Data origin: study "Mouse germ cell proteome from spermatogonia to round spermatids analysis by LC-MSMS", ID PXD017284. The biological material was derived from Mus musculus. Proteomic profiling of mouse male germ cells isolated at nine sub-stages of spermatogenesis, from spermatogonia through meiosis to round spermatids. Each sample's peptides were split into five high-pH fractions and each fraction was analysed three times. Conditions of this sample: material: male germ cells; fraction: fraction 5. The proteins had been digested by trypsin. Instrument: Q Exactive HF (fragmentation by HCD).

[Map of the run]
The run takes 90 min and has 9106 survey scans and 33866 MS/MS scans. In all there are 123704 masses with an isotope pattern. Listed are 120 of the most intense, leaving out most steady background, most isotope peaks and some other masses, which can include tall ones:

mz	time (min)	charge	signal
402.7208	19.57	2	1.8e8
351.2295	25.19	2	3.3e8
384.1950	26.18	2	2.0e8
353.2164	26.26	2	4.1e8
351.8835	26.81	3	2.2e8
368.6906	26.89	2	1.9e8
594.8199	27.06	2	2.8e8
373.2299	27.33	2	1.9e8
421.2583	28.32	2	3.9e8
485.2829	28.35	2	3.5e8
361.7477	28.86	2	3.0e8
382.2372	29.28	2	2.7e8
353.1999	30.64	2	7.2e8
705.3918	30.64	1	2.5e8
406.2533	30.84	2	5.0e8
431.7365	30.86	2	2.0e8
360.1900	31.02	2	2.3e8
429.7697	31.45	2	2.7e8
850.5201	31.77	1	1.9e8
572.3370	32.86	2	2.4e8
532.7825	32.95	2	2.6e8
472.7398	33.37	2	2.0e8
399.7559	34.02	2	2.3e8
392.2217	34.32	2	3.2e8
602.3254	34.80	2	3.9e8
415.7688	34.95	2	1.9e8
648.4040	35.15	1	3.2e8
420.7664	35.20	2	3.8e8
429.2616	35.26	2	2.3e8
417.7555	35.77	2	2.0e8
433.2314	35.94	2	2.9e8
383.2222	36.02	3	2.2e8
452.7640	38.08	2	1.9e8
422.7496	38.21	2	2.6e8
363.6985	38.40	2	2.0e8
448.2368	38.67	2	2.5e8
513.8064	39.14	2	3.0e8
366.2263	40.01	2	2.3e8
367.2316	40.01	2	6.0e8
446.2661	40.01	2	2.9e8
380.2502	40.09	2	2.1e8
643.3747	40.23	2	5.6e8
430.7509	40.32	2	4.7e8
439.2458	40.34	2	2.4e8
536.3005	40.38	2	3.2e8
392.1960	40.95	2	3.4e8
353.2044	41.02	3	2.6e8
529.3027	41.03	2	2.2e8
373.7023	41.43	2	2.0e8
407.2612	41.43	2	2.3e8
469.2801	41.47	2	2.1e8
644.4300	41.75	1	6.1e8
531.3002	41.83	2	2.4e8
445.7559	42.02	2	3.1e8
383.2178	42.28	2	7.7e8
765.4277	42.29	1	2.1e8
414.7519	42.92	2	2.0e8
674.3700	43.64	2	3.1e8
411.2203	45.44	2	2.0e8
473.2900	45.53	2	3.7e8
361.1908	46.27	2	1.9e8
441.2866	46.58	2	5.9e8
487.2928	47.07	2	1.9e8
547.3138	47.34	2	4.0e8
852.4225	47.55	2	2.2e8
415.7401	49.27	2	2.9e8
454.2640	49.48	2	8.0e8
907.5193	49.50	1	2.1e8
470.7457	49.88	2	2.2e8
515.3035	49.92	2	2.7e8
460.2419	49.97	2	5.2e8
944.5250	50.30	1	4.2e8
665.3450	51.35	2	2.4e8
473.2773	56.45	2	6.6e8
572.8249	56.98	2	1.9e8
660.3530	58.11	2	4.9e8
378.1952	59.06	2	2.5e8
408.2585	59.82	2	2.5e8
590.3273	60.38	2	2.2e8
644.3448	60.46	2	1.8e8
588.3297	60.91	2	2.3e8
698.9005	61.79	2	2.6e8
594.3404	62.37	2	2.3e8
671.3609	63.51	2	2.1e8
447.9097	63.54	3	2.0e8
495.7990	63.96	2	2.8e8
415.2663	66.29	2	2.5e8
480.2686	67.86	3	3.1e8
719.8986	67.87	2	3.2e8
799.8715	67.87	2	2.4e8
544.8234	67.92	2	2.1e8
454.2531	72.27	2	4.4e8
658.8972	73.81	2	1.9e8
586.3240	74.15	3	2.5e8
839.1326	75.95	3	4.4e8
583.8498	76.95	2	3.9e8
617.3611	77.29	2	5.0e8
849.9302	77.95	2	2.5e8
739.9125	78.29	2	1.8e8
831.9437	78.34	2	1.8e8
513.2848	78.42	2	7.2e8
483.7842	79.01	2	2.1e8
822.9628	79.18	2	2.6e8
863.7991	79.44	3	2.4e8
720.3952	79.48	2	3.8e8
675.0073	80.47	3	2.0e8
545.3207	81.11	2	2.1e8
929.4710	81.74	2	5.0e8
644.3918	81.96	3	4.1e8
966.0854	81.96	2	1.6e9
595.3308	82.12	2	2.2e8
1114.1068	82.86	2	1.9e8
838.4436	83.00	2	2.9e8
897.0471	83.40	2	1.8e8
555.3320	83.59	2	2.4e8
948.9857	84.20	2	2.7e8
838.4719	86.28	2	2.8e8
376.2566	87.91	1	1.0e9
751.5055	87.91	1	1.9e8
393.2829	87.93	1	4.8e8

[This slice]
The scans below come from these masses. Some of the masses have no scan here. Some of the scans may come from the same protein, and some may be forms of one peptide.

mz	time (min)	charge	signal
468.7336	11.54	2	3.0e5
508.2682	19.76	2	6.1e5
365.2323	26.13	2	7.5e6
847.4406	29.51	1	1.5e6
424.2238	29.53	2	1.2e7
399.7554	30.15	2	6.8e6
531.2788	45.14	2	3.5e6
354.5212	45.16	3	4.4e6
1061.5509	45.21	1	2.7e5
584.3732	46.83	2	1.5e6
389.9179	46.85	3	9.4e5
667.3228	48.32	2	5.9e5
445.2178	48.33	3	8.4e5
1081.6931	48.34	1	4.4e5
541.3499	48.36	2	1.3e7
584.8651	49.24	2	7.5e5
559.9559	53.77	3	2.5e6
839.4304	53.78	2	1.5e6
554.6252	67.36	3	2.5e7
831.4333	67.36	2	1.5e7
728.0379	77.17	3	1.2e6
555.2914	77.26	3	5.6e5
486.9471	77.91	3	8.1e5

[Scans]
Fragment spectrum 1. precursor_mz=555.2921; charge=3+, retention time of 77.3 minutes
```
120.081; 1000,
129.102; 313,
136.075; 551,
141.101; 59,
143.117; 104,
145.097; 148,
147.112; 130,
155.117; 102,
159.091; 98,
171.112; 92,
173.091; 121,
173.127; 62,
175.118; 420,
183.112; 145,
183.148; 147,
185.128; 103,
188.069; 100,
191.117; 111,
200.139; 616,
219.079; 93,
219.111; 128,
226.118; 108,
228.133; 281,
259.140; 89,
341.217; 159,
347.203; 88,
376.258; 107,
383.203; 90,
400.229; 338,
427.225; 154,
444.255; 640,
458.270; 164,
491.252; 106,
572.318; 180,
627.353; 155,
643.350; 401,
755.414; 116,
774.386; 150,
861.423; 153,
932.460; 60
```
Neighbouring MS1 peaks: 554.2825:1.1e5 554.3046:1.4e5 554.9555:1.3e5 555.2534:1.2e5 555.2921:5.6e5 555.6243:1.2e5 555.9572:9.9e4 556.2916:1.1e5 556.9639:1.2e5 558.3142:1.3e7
Sequence: NLLAFATASMAQPATR isolated at M+1
Estimated confidence: very strong, 99%
Other possibilities: -
Protein: Ribonuclease P protein subunit p25 (Rpp25, Q91WE3)
Assigned peaks: 120.08 (imm(F)) | 444.26 (y_4) | 200.14 (a_2) | 175.12 (y_1) | 643.35 (y_6) | 228.13 (b_2) | 572.32 (y_5) | 341.22 (b_3) | 427.23 (y_4-NH3) | 861.42 (y_8) | 774.39 (y_7) | 145.10 (int(AT-CO)) | 219.11 (int(AF)) | 173.09 (int(AT)) | 191.12 (int(AF-CO)) | 226.12 (int(QP)) | 185.13 (int(LA)) | 219.08 (int(SM)) | 259.14 (y_2-NH3) | 347.20 (y_3) | 932.46 (y_9)

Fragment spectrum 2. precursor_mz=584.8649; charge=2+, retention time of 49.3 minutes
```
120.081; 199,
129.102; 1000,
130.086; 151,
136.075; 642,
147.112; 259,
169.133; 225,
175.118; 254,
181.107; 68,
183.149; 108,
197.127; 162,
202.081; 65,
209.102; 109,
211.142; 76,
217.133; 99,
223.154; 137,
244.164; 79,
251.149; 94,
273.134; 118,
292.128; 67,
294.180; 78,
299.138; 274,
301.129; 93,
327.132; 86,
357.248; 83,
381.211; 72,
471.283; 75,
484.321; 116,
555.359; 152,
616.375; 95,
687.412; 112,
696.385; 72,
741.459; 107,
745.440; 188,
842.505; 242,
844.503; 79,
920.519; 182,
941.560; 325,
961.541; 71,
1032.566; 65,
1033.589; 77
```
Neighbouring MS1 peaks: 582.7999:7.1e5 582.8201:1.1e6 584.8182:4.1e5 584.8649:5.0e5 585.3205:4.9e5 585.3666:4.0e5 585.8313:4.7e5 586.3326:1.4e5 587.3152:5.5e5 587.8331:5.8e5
Sequence: KVPVSVN(deam)LLAK
Estimated confidence: moderate, 75%
Other possibilities: anything else [very weak, 25%]
Protein: Ribosomal L1 domain-containing protein 1 (Rsl1d1, Q8BVY0), if the peptide is right
Assigned peaks: 129.10 (y_1-H2O) | 941.56 (y_9) | 147.11 (y_1) | 745.44 (y_7) | 130.09 (y_1-NH3) | 844.50 (y_8) | 211.14 (b_2-NH3) | 471.28 (y_9++)

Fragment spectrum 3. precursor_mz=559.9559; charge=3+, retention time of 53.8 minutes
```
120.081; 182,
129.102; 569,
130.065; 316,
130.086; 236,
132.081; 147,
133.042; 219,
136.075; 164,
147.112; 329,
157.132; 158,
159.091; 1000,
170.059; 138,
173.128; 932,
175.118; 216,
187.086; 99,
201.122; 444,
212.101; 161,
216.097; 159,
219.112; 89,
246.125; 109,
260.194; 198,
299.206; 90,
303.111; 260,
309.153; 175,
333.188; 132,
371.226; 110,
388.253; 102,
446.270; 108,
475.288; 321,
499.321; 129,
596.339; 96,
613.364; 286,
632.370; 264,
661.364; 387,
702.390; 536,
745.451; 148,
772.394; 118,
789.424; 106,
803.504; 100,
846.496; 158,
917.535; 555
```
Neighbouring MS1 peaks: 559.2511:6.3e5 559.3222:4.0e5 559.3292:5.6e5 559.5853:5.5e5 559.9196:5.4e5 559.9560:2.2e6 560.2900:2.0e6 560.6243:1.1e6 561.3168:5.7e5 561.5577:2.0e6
Sequence: KGISLNM(ox)EQWSQLK
Estimated confidence: very strong, 99%
Other possibilities: -
Protein: Activated RNA polymerase II transcriptional coactivator p15 (Sub1, P11031)
Assigned peaks: 159.09 (imm(W)) | 129.10 (y_1-H2O) | 661.36 (y_5) | 147.11 (y_1) | 475.29 (y_4) | 613.36 (b_6) | 130.09 (y_1-NH3) | 260.19 (y_2) | 499.32 (b_5) | 772.39 (y_6-NH3) | 371.23 (y_3-NH3) | 789.42 (y_6) | 388.25 (y_3) | 596.34 (b_6-NH3) | 299.21 (b_3)

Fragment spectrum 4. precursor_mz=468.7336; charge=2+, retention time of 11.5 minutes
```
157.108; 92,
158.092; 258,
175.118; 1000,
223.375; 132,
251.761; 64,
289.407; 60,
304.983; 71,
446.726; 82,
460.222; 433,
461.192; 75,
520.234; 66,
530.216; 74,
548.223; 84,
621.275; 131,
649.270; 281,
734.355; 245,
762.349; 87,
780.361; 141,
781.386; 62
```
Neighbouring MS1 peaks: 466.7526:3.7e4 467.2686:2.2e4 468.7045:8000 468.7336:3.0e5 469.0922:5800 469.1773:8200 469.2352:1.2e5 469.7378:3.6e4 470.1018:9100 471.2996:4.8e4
Sequence: RGSC(cam)STIR
Estimated confidence: very strong, 99%
Other possibilities: -
Protein: Ribosomal L1 domain-containing protein 1 (Rsl1d1, Q8BVY0)
Assigned peaks: 175.12 (y_1) | 460.22 (parent-NH3++) | 649.27 (b_6) | 158.09 (y_1-NH3) | 734.36 (a_7) | 780.36 (y_7) | 621.28 (a_6) | 157.11 (y_1-H2O) | 762.35 (b_7) | 548.22 (b_5) | 461.19 (b_4) | 530.22 (b_5-H2O)

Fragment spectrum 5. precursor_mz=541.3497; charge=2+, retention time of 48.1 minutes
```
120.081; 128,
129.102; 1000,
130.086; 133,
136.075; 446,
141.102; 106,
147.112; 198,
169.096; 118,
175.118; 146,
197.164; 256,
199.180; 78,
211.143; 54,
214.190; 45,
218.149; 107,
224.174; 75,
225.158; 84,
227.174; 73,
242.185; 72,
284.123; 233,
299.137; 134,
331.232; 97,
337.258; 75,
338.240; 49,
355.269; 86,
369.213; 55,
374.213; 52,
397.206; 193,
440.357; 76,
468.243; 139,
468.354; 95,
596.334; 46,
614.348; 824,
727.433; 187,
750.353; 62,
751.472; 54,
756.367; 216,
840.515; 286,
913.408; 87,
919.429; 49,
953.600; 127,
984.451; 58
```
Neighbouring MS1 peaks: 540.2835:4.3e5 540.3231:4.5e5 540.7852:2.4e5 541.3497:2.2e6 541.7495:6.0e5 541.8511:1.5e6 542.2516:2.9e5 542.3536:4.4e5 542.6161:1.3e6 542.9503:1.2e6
Sequence: KIIIPEIQK
Estimated confidence: strong, 90%
Other possibilities: KILLLEAGPK [very weak, 10%]
The evidence is split between these peptides.
Protein: Exportin-2 (Cse1l, Q9ERK4)
Assigned peaks for the leading candidate: 129.10 (y_1-H2O) | 614.35 (y_5) | 840.52 (y_7) | 147.11 (y_1) | 727.43 (y_6) | 468.24 (int(PEIQ)) | 130.09 (y_1-NH3) | 953.60 (y_8) | 468.35 (b_4) | 355.27 (b_3) | 225.16 (b_2-NH3) | 440.36 (a_4) | 337.26 (b_3-H2O) | 224.17 (b_2-H2O) | 242.19 (b_2) | 338.24 (b_3-NH3) | 596.33 (y_5-H2O) | 214.19 (a_2)

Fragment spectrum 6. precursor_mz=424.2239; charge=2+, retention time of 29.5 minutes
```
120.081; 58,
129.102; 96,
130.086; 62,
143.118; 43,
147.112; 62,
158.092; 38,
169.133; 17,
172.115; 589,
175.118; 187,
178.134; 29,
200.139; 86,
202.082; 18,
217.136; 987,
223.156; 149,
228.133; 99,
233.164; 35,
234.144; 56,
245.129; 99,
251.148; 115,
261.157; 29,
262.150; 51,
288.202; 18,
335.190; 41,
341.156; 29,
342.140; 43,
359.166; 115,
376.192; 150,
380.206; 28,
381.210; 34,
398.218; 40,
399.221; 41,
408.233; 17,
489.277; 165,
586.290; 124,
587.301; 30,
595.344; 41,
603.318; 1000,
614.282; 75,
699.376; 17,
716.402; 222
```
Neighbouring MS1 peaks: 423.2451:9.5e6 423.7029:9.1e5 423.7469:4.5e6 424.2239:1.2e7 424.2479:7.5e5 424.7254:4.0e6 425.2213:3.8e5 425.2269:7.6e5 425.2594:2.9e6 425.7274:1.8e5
Sequence: MGGLLNSR
Estimated confidence: strong, 85%
Other possibilities: MAGVGAVSR [very weak, 10%]
The evidence is split between these peptides.
Protein: Vitamin D 25-hydroxylase (Cyp2r1, Q6VVW9)
Assigned peaks for the leading candidate: 716.40 (y_7) | 175.12 (y_1) | 489.28 (y_4) | 376.19 (y_3) | 359.17 (y_3-NH3) | 228.13 (int(GGL)) | 262.15 (y_2) | 158.09 (y_1-NH3) | 699.38 (y_7-NH3)

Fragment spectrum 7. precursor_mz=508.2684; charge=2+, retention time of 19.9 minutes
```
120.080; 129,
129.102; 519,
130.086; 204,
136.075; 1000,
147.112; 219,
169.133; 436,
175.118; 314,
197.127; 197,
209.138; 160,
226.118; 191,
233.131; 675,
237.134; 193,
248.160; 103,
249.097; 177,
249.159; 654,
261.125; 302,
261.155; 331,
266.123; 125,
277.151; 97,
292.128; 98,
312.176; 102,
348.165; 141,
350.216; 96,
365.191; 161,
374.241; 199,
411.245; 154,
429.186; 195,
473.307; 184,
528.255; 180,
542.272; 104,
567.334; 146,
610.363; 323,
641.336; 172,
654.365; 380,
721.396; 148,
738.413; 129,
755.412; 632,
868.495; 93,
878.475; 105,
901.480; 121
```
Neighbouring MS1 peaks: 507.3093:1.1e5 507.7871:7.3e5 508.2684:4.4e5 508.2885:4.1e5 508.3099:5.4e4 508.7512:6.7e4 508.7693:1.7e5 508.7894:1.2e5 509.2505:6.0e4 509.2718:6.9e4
Sequence: M(ox)LTSGVVHR
Estimated confidence: very strong, 99%
Other possibilities: -
Protein: Pre-mRNA-splicing factor ATP-dependent RNA helicase PRP16 (Dhx38, Q80X98)
Assigned peaks: 233.13 (a_2) | 755.41 (y_7) | 654.37 (y_6) | 175.12 (y_1) | 261.13 (b_2) | 197.13 (b_2-CH4SO) | 411.25 (y_3) | 567.33 (y_5) | 312.18 (y_2) | 868.50 (y_8)

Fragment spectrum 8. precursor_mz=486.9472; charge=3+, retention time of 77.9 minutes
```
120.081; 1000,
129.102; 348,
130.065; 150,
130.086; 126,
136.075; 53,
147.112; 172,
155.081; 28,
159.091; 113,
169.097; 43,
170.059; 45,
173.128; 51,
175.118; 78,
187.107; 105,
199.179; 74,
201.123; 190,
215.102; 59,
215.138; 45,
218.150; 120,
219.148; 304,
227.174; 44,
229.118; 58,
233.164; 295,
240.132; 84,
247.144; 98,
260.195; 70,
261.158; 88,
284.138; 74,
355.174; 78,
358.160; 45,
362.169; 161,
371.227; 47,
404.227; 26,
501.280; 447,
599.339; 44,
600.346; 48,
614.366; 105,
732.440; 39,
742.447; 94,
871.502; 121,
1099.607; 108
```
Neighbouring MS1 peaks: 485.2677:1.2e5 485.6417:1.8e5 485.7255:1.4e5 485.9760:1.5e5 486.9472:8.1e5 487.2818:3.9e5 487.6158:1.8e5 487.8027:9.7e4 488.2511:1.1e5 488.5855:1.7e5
Sequence: IFVDIEKLPWAK
Estimated confidence: very strong, 99%
Other possibilities: -
Protein: Glycogen phosphorylase, liver form (Pygl, Q9ET01)
Assigned peaks: 120.08 (imm(F)) | 501.28 (y_4) | 129.10 (y_1-H2O) | 219.15 (int(FV-CO)) | 233.16 (a_2) | 201.12 (y_2-NH3) | 147.11 (y_1) | 362.17 (int(FVD)) | 130.09 (y_1-NH3) | 871.50 (y_7) | 218.15 (y_2) | 159.09 (imm(W)) | 1099.61 (y_9) | 614.37 (y_5) | 187.11 (int(VD-CO)) | 247.14 (int(FV)) | 742.45 (y_6) | 261.16 (b_2) | 355.17 (int(PWA)) | 284.14 (int(PW)) | 215.10 (int(VD)) | 229.12 (int(DI)) | 371.23 (int(IEK)) | 358.16 (int(DIE)) | 404.23 (y_3)

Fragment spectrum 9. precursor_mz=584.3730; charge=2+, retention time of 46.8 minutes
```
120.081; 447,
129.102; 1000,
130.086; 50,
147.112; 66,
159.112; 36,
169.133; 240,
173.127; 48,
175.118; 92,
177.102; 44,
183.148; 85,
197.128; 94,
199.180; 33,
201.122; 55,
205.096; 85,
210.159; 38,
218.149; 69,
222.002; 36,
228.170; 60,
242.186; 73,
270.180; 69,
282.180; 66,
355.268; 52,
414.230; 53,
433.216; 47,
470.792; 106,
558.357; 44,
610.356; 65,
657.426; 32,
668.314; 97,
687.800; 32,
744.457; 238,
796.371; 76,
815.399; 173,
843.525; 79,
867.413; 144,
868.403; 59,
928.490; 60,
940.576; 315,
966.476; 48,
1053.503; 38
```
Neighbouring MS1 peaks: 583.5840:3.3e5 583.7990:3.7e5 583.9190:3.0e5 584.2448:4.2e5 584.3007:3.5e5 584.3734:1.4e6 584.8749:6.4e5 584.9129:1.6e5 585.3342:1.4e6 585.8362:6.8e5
Sequence: KVPVSVNLLAK
Estimated confidence: very strong, 99%
Other possibilities: -
Protein: Ribosomal L1 domain-containing protein 1 (Rsl1d1, Q8BVY0)
Assigned peaks: 129.10 (y_1-H2O) | 940.58 (y_9) | 744.46 (y_7) | 470.79 (y_9++) | 843.53 (y_8) | 218.15 (y_2) | 147.11 (y_1) | 610.36 (int(PVSVNL)) | 228.17 (b_2) | 201.12 (y_2-NH3) | 414.23 (int(SVNL)) | 130.09 (y_1-NH3) | 558.36 (y_5) | 210.16 (b_2-H2O) | 657.43 (y_6)

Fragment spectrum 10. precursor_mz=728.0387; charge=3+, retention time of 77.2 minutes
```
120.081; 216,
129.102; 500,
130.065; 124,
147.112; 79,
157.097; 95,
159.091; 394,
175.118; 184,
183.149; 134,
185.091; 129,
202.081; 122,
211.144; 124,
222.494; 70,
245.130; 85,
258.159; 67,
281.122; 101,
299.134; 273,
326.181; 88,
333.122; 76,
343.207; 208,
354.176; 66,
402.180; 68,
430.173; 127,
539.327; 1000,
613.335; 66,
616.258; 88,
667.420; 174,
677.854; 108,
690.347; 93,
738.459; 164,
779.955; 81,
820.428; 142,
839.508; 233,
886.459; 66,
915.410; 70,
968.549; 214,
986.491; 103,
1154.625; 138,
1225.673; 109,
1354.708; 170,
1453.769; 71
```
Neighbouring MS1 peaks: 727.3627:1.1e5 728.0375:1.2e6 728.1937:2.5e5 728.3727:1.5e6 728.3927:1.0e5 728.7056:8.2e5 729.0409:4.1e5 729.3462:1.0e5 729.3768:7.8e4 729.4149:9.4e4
Sequence: IPSNMWVEAWETAKPVPAR
Estimated confidence: very strong, 99%
Other possibilities: -
Protein: Rab3 GTPase-activating protein catalytic subunit (Rab3gap1, Q80UJ7)
Assigned peaks: 539.33 (y_5) | 159.09 (imm(W)) | 299.13 (int(PSN)) | 839.51 (y_8) | 968.55 (y_9) | 343.21 (y_3) | 175.12 (y_1) | 667.42 (y_6) | 1354.71 (y_12) | 738.46 (y_7) | 820.43 (y_14++) | 1154.63 (y_10) | 183.15 (a_2) | 185.09 (int(PS)) | 430.17 (int(PSNM)) | 211.14 (b_2) | 202.08 (int(SN)) | 1225.67 (y_11) | 677.85 (y_12++) | 986.49 (y_17++) | 281.12 (int(PSN-H2O)) | 157.10 (int(PS-CO)) | 690.35 (y_18+++) | 326.18 (y_3-NH3) | 333.12 (int(SNM)) | 1453.77 (y_13) | 613.34 (y_11++)

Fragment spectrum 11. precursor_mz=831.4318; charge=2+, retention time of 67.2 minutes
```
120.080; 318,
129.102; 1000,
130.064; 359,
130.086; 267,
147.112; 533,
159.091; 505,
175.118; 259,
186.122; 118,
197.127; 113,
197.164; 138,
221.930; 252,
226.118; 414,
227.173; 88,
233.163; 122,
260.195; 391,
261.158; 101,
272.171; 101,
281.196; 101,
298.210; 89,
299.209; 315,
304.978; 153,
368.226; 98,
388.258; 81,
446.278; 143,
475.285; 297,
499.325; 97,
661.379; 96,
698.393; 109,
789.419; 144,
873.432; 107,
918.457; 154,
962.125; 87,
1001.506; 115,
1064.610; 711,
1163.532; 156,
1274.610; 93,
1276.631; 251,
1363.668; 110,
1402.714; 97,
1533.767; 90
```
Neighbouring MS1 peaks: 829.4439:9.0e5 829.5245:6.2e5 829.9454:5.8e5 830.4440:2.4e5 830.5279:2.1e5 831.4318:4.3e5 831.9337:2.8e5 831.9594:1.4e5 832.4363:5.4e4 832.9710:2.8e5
Against scan 3, this peptide measures about 16.00 Da lighter. The peaks in common include scan 3's b_3, b_5, y_1, y_2, y_3, y_4, y_5 and y_6.
Sequence: KGISLNMEQWSQLK
Estimated confidence: very strong, 99%
Other possibilities: -
Protein: Activated RNA polymerase II transcriptional coactivator p15 (Sub1, P11031)
Assigned peaks: 129.10 (y_1-H2O) | 147.11 (y_1) | 159.09 (imm(W)) | 260.20 (y_2) | 299.21 (b_3) | 475.29 (y_4) | 130.09 (y_1-NH3) | 1276.63 (y_10) | 1163.53 (y_9) | 918.46 (y_7) | 789.42 (y_6) | 186.12 (b_2) | 1001.51 (b_9) | 1363.67 (y_11) | 281.20 (b_3-H2O) | 368.23 (b_4-H2O) | 499.33 (b_5) | 661.38 (y_5) | 1274.61 (b_11) | 1533.77 (y_13) | 388.26 (y_3)

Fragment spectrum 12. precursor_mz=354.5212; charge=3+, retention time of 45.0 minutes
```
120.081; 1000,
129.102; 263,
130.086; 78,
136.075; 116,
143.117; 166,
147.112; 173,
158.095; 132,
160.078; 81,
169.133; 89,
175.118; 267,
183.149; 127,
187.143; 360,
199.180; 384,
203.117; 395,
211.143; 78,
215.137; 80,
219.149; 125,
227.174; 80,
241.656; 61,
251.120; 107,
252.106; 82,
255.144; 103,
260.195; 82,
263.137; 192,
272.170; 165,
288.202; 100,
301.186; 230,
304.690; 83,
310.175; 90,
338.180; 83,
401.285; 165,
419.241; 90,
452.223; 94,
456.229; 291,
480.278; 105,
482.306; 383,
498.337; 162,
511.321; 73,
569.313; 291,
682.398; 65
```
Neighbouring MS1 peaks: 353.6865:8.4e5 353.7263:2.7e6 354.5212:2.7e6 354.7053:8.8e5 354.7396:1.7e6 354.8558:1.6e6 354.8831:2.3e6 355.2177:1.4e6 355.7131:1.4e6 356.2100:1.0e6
Sequence: FMTLLGHSR
Estimated confidence: strong, 95%
Other possibilities: -
Protein: 2-oxoglutarate dehydrogenase-like, mitochondrial (Ogdhl, B2RXT3)
Assigned peaks: 120.08 (imm(F)) | 569.31 (y_5) | 456.23 (y_4) | 175.12 (y_1) | 158.10 (y_1-NH3) | 251.12 (a_2) | 682.40 (y_6)

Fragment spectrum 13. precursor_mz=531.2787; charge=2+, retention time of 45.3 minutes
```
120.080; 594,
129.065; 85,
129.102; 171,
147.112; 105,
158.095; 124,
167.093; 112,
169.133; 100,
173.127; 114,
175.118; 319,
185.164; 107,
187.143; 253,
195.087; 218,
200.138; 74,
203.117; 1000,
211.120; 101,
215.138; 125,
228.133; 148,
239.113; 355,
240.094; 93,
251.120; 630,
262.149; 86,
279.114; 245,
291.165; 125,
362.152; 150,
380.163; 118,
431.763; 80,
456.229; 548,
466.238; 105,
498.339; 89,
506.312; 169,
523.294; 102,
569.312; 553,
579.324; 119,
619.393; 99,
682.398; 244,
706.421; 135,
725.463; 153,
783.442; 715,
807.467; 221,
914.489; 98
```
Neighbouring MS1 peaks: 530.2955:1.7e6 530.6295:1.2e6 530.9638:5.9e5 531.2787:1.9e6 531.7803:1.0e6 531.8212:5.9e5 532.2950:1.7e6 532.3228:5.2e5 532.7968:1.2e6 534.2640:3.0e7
The same neutral mass as scan 12, at another charge and at about the same time. Recurring here: scan 12's y_1, y_4, y_5 and y_6.
Sequence: FMTLLGHSR
Estimated confidence: very strong, 99%
Other possibilities: -
Protein: 2-oxoglutarate dehydrogenase-like, mitochondrial (Ogdhl, B2RXT3)
Assigned peaks: 783.44 (y_7) | 251.12 (a_2) | 120.08 (imm(F)) | 569.31 (y_5) | 456.23 (y_4) | 175.12 (y_1) | 187.14 (int(TL-CO)) | 279.11 (b_2) | 682.40 (y_6) | 195.09 (int(GH)) | 362.15 (b_3-H2O) | 215.14 (int(TL)) | 380.16 (b_3) | 167.09 (int(GH-CO)) | 914.49 (y_8) | 262.15 (y_2)

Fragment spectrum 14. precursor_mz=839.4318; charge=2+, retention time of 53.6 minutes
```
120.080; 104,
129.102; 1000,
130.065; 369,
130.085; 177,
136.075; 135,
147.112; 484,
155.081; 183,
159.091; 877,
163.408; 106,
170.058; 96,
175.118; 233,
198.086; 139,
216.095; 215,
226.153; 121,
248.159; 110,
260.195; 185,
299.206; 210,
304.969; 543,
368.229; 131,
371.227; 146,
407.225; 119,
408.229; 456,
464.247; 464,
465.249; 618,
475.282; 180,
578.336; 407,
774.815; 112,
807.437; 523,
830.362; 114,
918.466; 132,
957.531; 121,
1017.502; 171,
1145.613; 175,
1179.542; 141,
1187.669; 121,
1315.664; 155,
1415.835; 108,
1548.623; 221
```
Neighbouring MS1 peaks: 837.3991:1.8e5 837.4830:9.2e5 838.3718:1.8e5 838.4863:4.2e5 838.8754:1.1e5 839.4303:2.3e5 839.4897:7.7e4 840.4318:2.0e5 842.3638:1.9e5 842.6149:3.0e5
The same neutral mass as scan 3, in a different charge state and at about the same time. The peaks in common include that scan's b_3, y_1, y_2 and y_4.
Sequence: KGISLNM(ox)EQWSQLK
Estimated confidence: very strong, 99%
Other possibilities: -
Protein: Activated RNA polymerase II transcriptional coactivator p15 (Sub1, P11031)
Assigned peaks: 129.10 (y_1-H2O) | 159.09 (imm(W)) | 807.44 (parent-CH4SO++) | 147.11 (y_1) | 299.21 (b_3) | 260.20 (y_2) | 475.28 (y_4) | 130.09 (y_1-NH3) | 1017.50 (b_9) | 1315.66 (y_11-CH4SO) | 371.23 (y_3-NH3) | 1179.54 (y_9) | 918.47 (y_7) | 368.23 (b_4-H2O)

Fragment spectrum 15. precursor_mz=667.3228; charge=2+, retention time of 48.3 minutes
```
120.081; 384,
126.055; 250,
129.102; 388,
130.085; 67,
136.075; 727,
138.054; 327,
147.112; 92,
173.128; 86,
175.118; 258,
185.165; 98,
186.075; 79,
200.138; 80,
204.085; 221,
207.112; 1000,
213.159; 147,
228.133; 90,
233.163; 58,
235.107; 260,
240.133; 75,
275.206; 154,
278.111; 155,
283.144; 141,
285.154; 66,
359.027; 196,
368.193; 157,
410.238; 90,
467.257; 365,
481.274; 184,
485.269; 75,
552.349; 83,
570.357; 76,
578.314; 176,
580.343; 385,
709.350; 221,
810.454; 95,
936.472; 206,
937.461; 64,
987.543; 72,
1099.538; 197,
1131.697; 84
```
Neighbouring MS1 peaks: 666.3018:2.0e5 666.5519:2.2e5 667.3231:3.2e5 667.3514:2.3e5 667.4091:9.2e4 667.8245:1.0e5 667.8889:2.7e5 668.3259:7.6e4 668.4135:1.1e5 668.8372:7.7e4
Sequence: SFYNLMTSDKK
Estimated confidence: very strong, 99%
Other possibilities: -
Protein: Inositol 1,4,5-trisphosphate-gated calcium channel ITPR3 (Itpr3, P70227)
Assigned peaks: 207.11 (a_2) | 136.08 (imm(Y)) | 129.10 (y_1-H2O) | 120.08 (imm(F)) | 235.11 (b_2) | 709.35 (y_6) | 936.47 (y_8) | 1099.54 (y_9) | 578.31 (y_5) | 278.11 (int(YN)) | 275.21 (y_2) | 147.11 (y_1) | 228.13 (int(NL)) | 200.14 (int(NL-CO)) | 130.09 (y_1-NH3)

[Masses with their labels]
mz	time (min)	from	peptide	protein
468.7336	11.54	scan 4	RGSC(cam)STIR	Rsl1d1
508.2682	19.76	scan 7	M(ox)LTSGVVHR	Dhx38
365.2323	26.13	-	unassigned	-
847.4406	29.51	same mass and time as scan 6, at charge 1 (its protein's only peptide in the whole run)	MGGLLNSR	Cyp2r1 (rests on one peptide)
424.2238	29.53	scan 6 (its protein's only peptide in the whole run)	MGGLLNSR	Cyp2r1 (rests on one peptide)
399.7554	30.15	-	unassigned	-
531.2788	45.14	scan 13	FMTLLGHSR	Ogdhl
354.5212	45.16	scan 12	FMTLLGHSR	Ogdhl
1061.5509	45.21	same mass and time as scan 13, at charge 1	FMTLLGHSR	Ogdhl
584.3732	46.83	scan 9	KVPVSVNLLAK	Rsl1d1
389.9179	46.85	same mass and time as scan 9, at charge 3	KVPVSVNLLAK	Rsl1d1
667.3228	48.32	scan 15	SFYNLMTSDKK	Itpr3
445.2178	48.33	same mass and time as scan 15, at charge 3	SFYNLMTSDKK	Itpr3
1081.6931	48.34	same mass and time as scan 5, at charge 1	KIIIPEIQK	Cse1l
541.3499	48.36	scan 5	KIIIPEIQK	Cse1l
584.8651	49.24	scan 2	KVPVSVN(deam)LLAK (uncertain)	Rsl1d1, if the peptide is right
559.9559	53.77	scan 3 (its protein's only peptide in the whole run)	KGISLNM(ox)EQWSQLK	Sub1 (rests on one peptide)
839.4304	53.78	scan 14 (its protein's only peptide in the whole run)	KGISLNM(ox)EQWSQLK	Sub1 (rests on one peptide)
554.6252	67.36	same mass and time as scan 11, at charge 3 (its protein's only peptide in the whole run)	KGISLNMEQWSQLK	Sub1 (rests on one peptide)
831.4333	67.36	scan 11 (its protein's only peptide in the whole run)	KGISLNMEQWSQLK	Sub1 (rests on one peptide)
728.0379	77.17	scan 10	IPSNMWVEAWETAKPVPAR	Rab3gap1
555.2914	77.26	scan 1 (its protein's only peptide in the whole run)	NLLAFATASMAQPATR isolated at M+1	Rpp25 (rests on one peptide)
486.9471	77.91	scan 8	IFVDIEKLPWAK	Pygl

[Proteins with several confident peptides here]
- Scans 4 and 9: 2 peptides of Ribosomal L1 domain-containing protein 1 (Rsl1d1, Q8BVY0). These scans cover residues 177-187 and 207-214 of its 452 residues. Scan 2 may belong here too.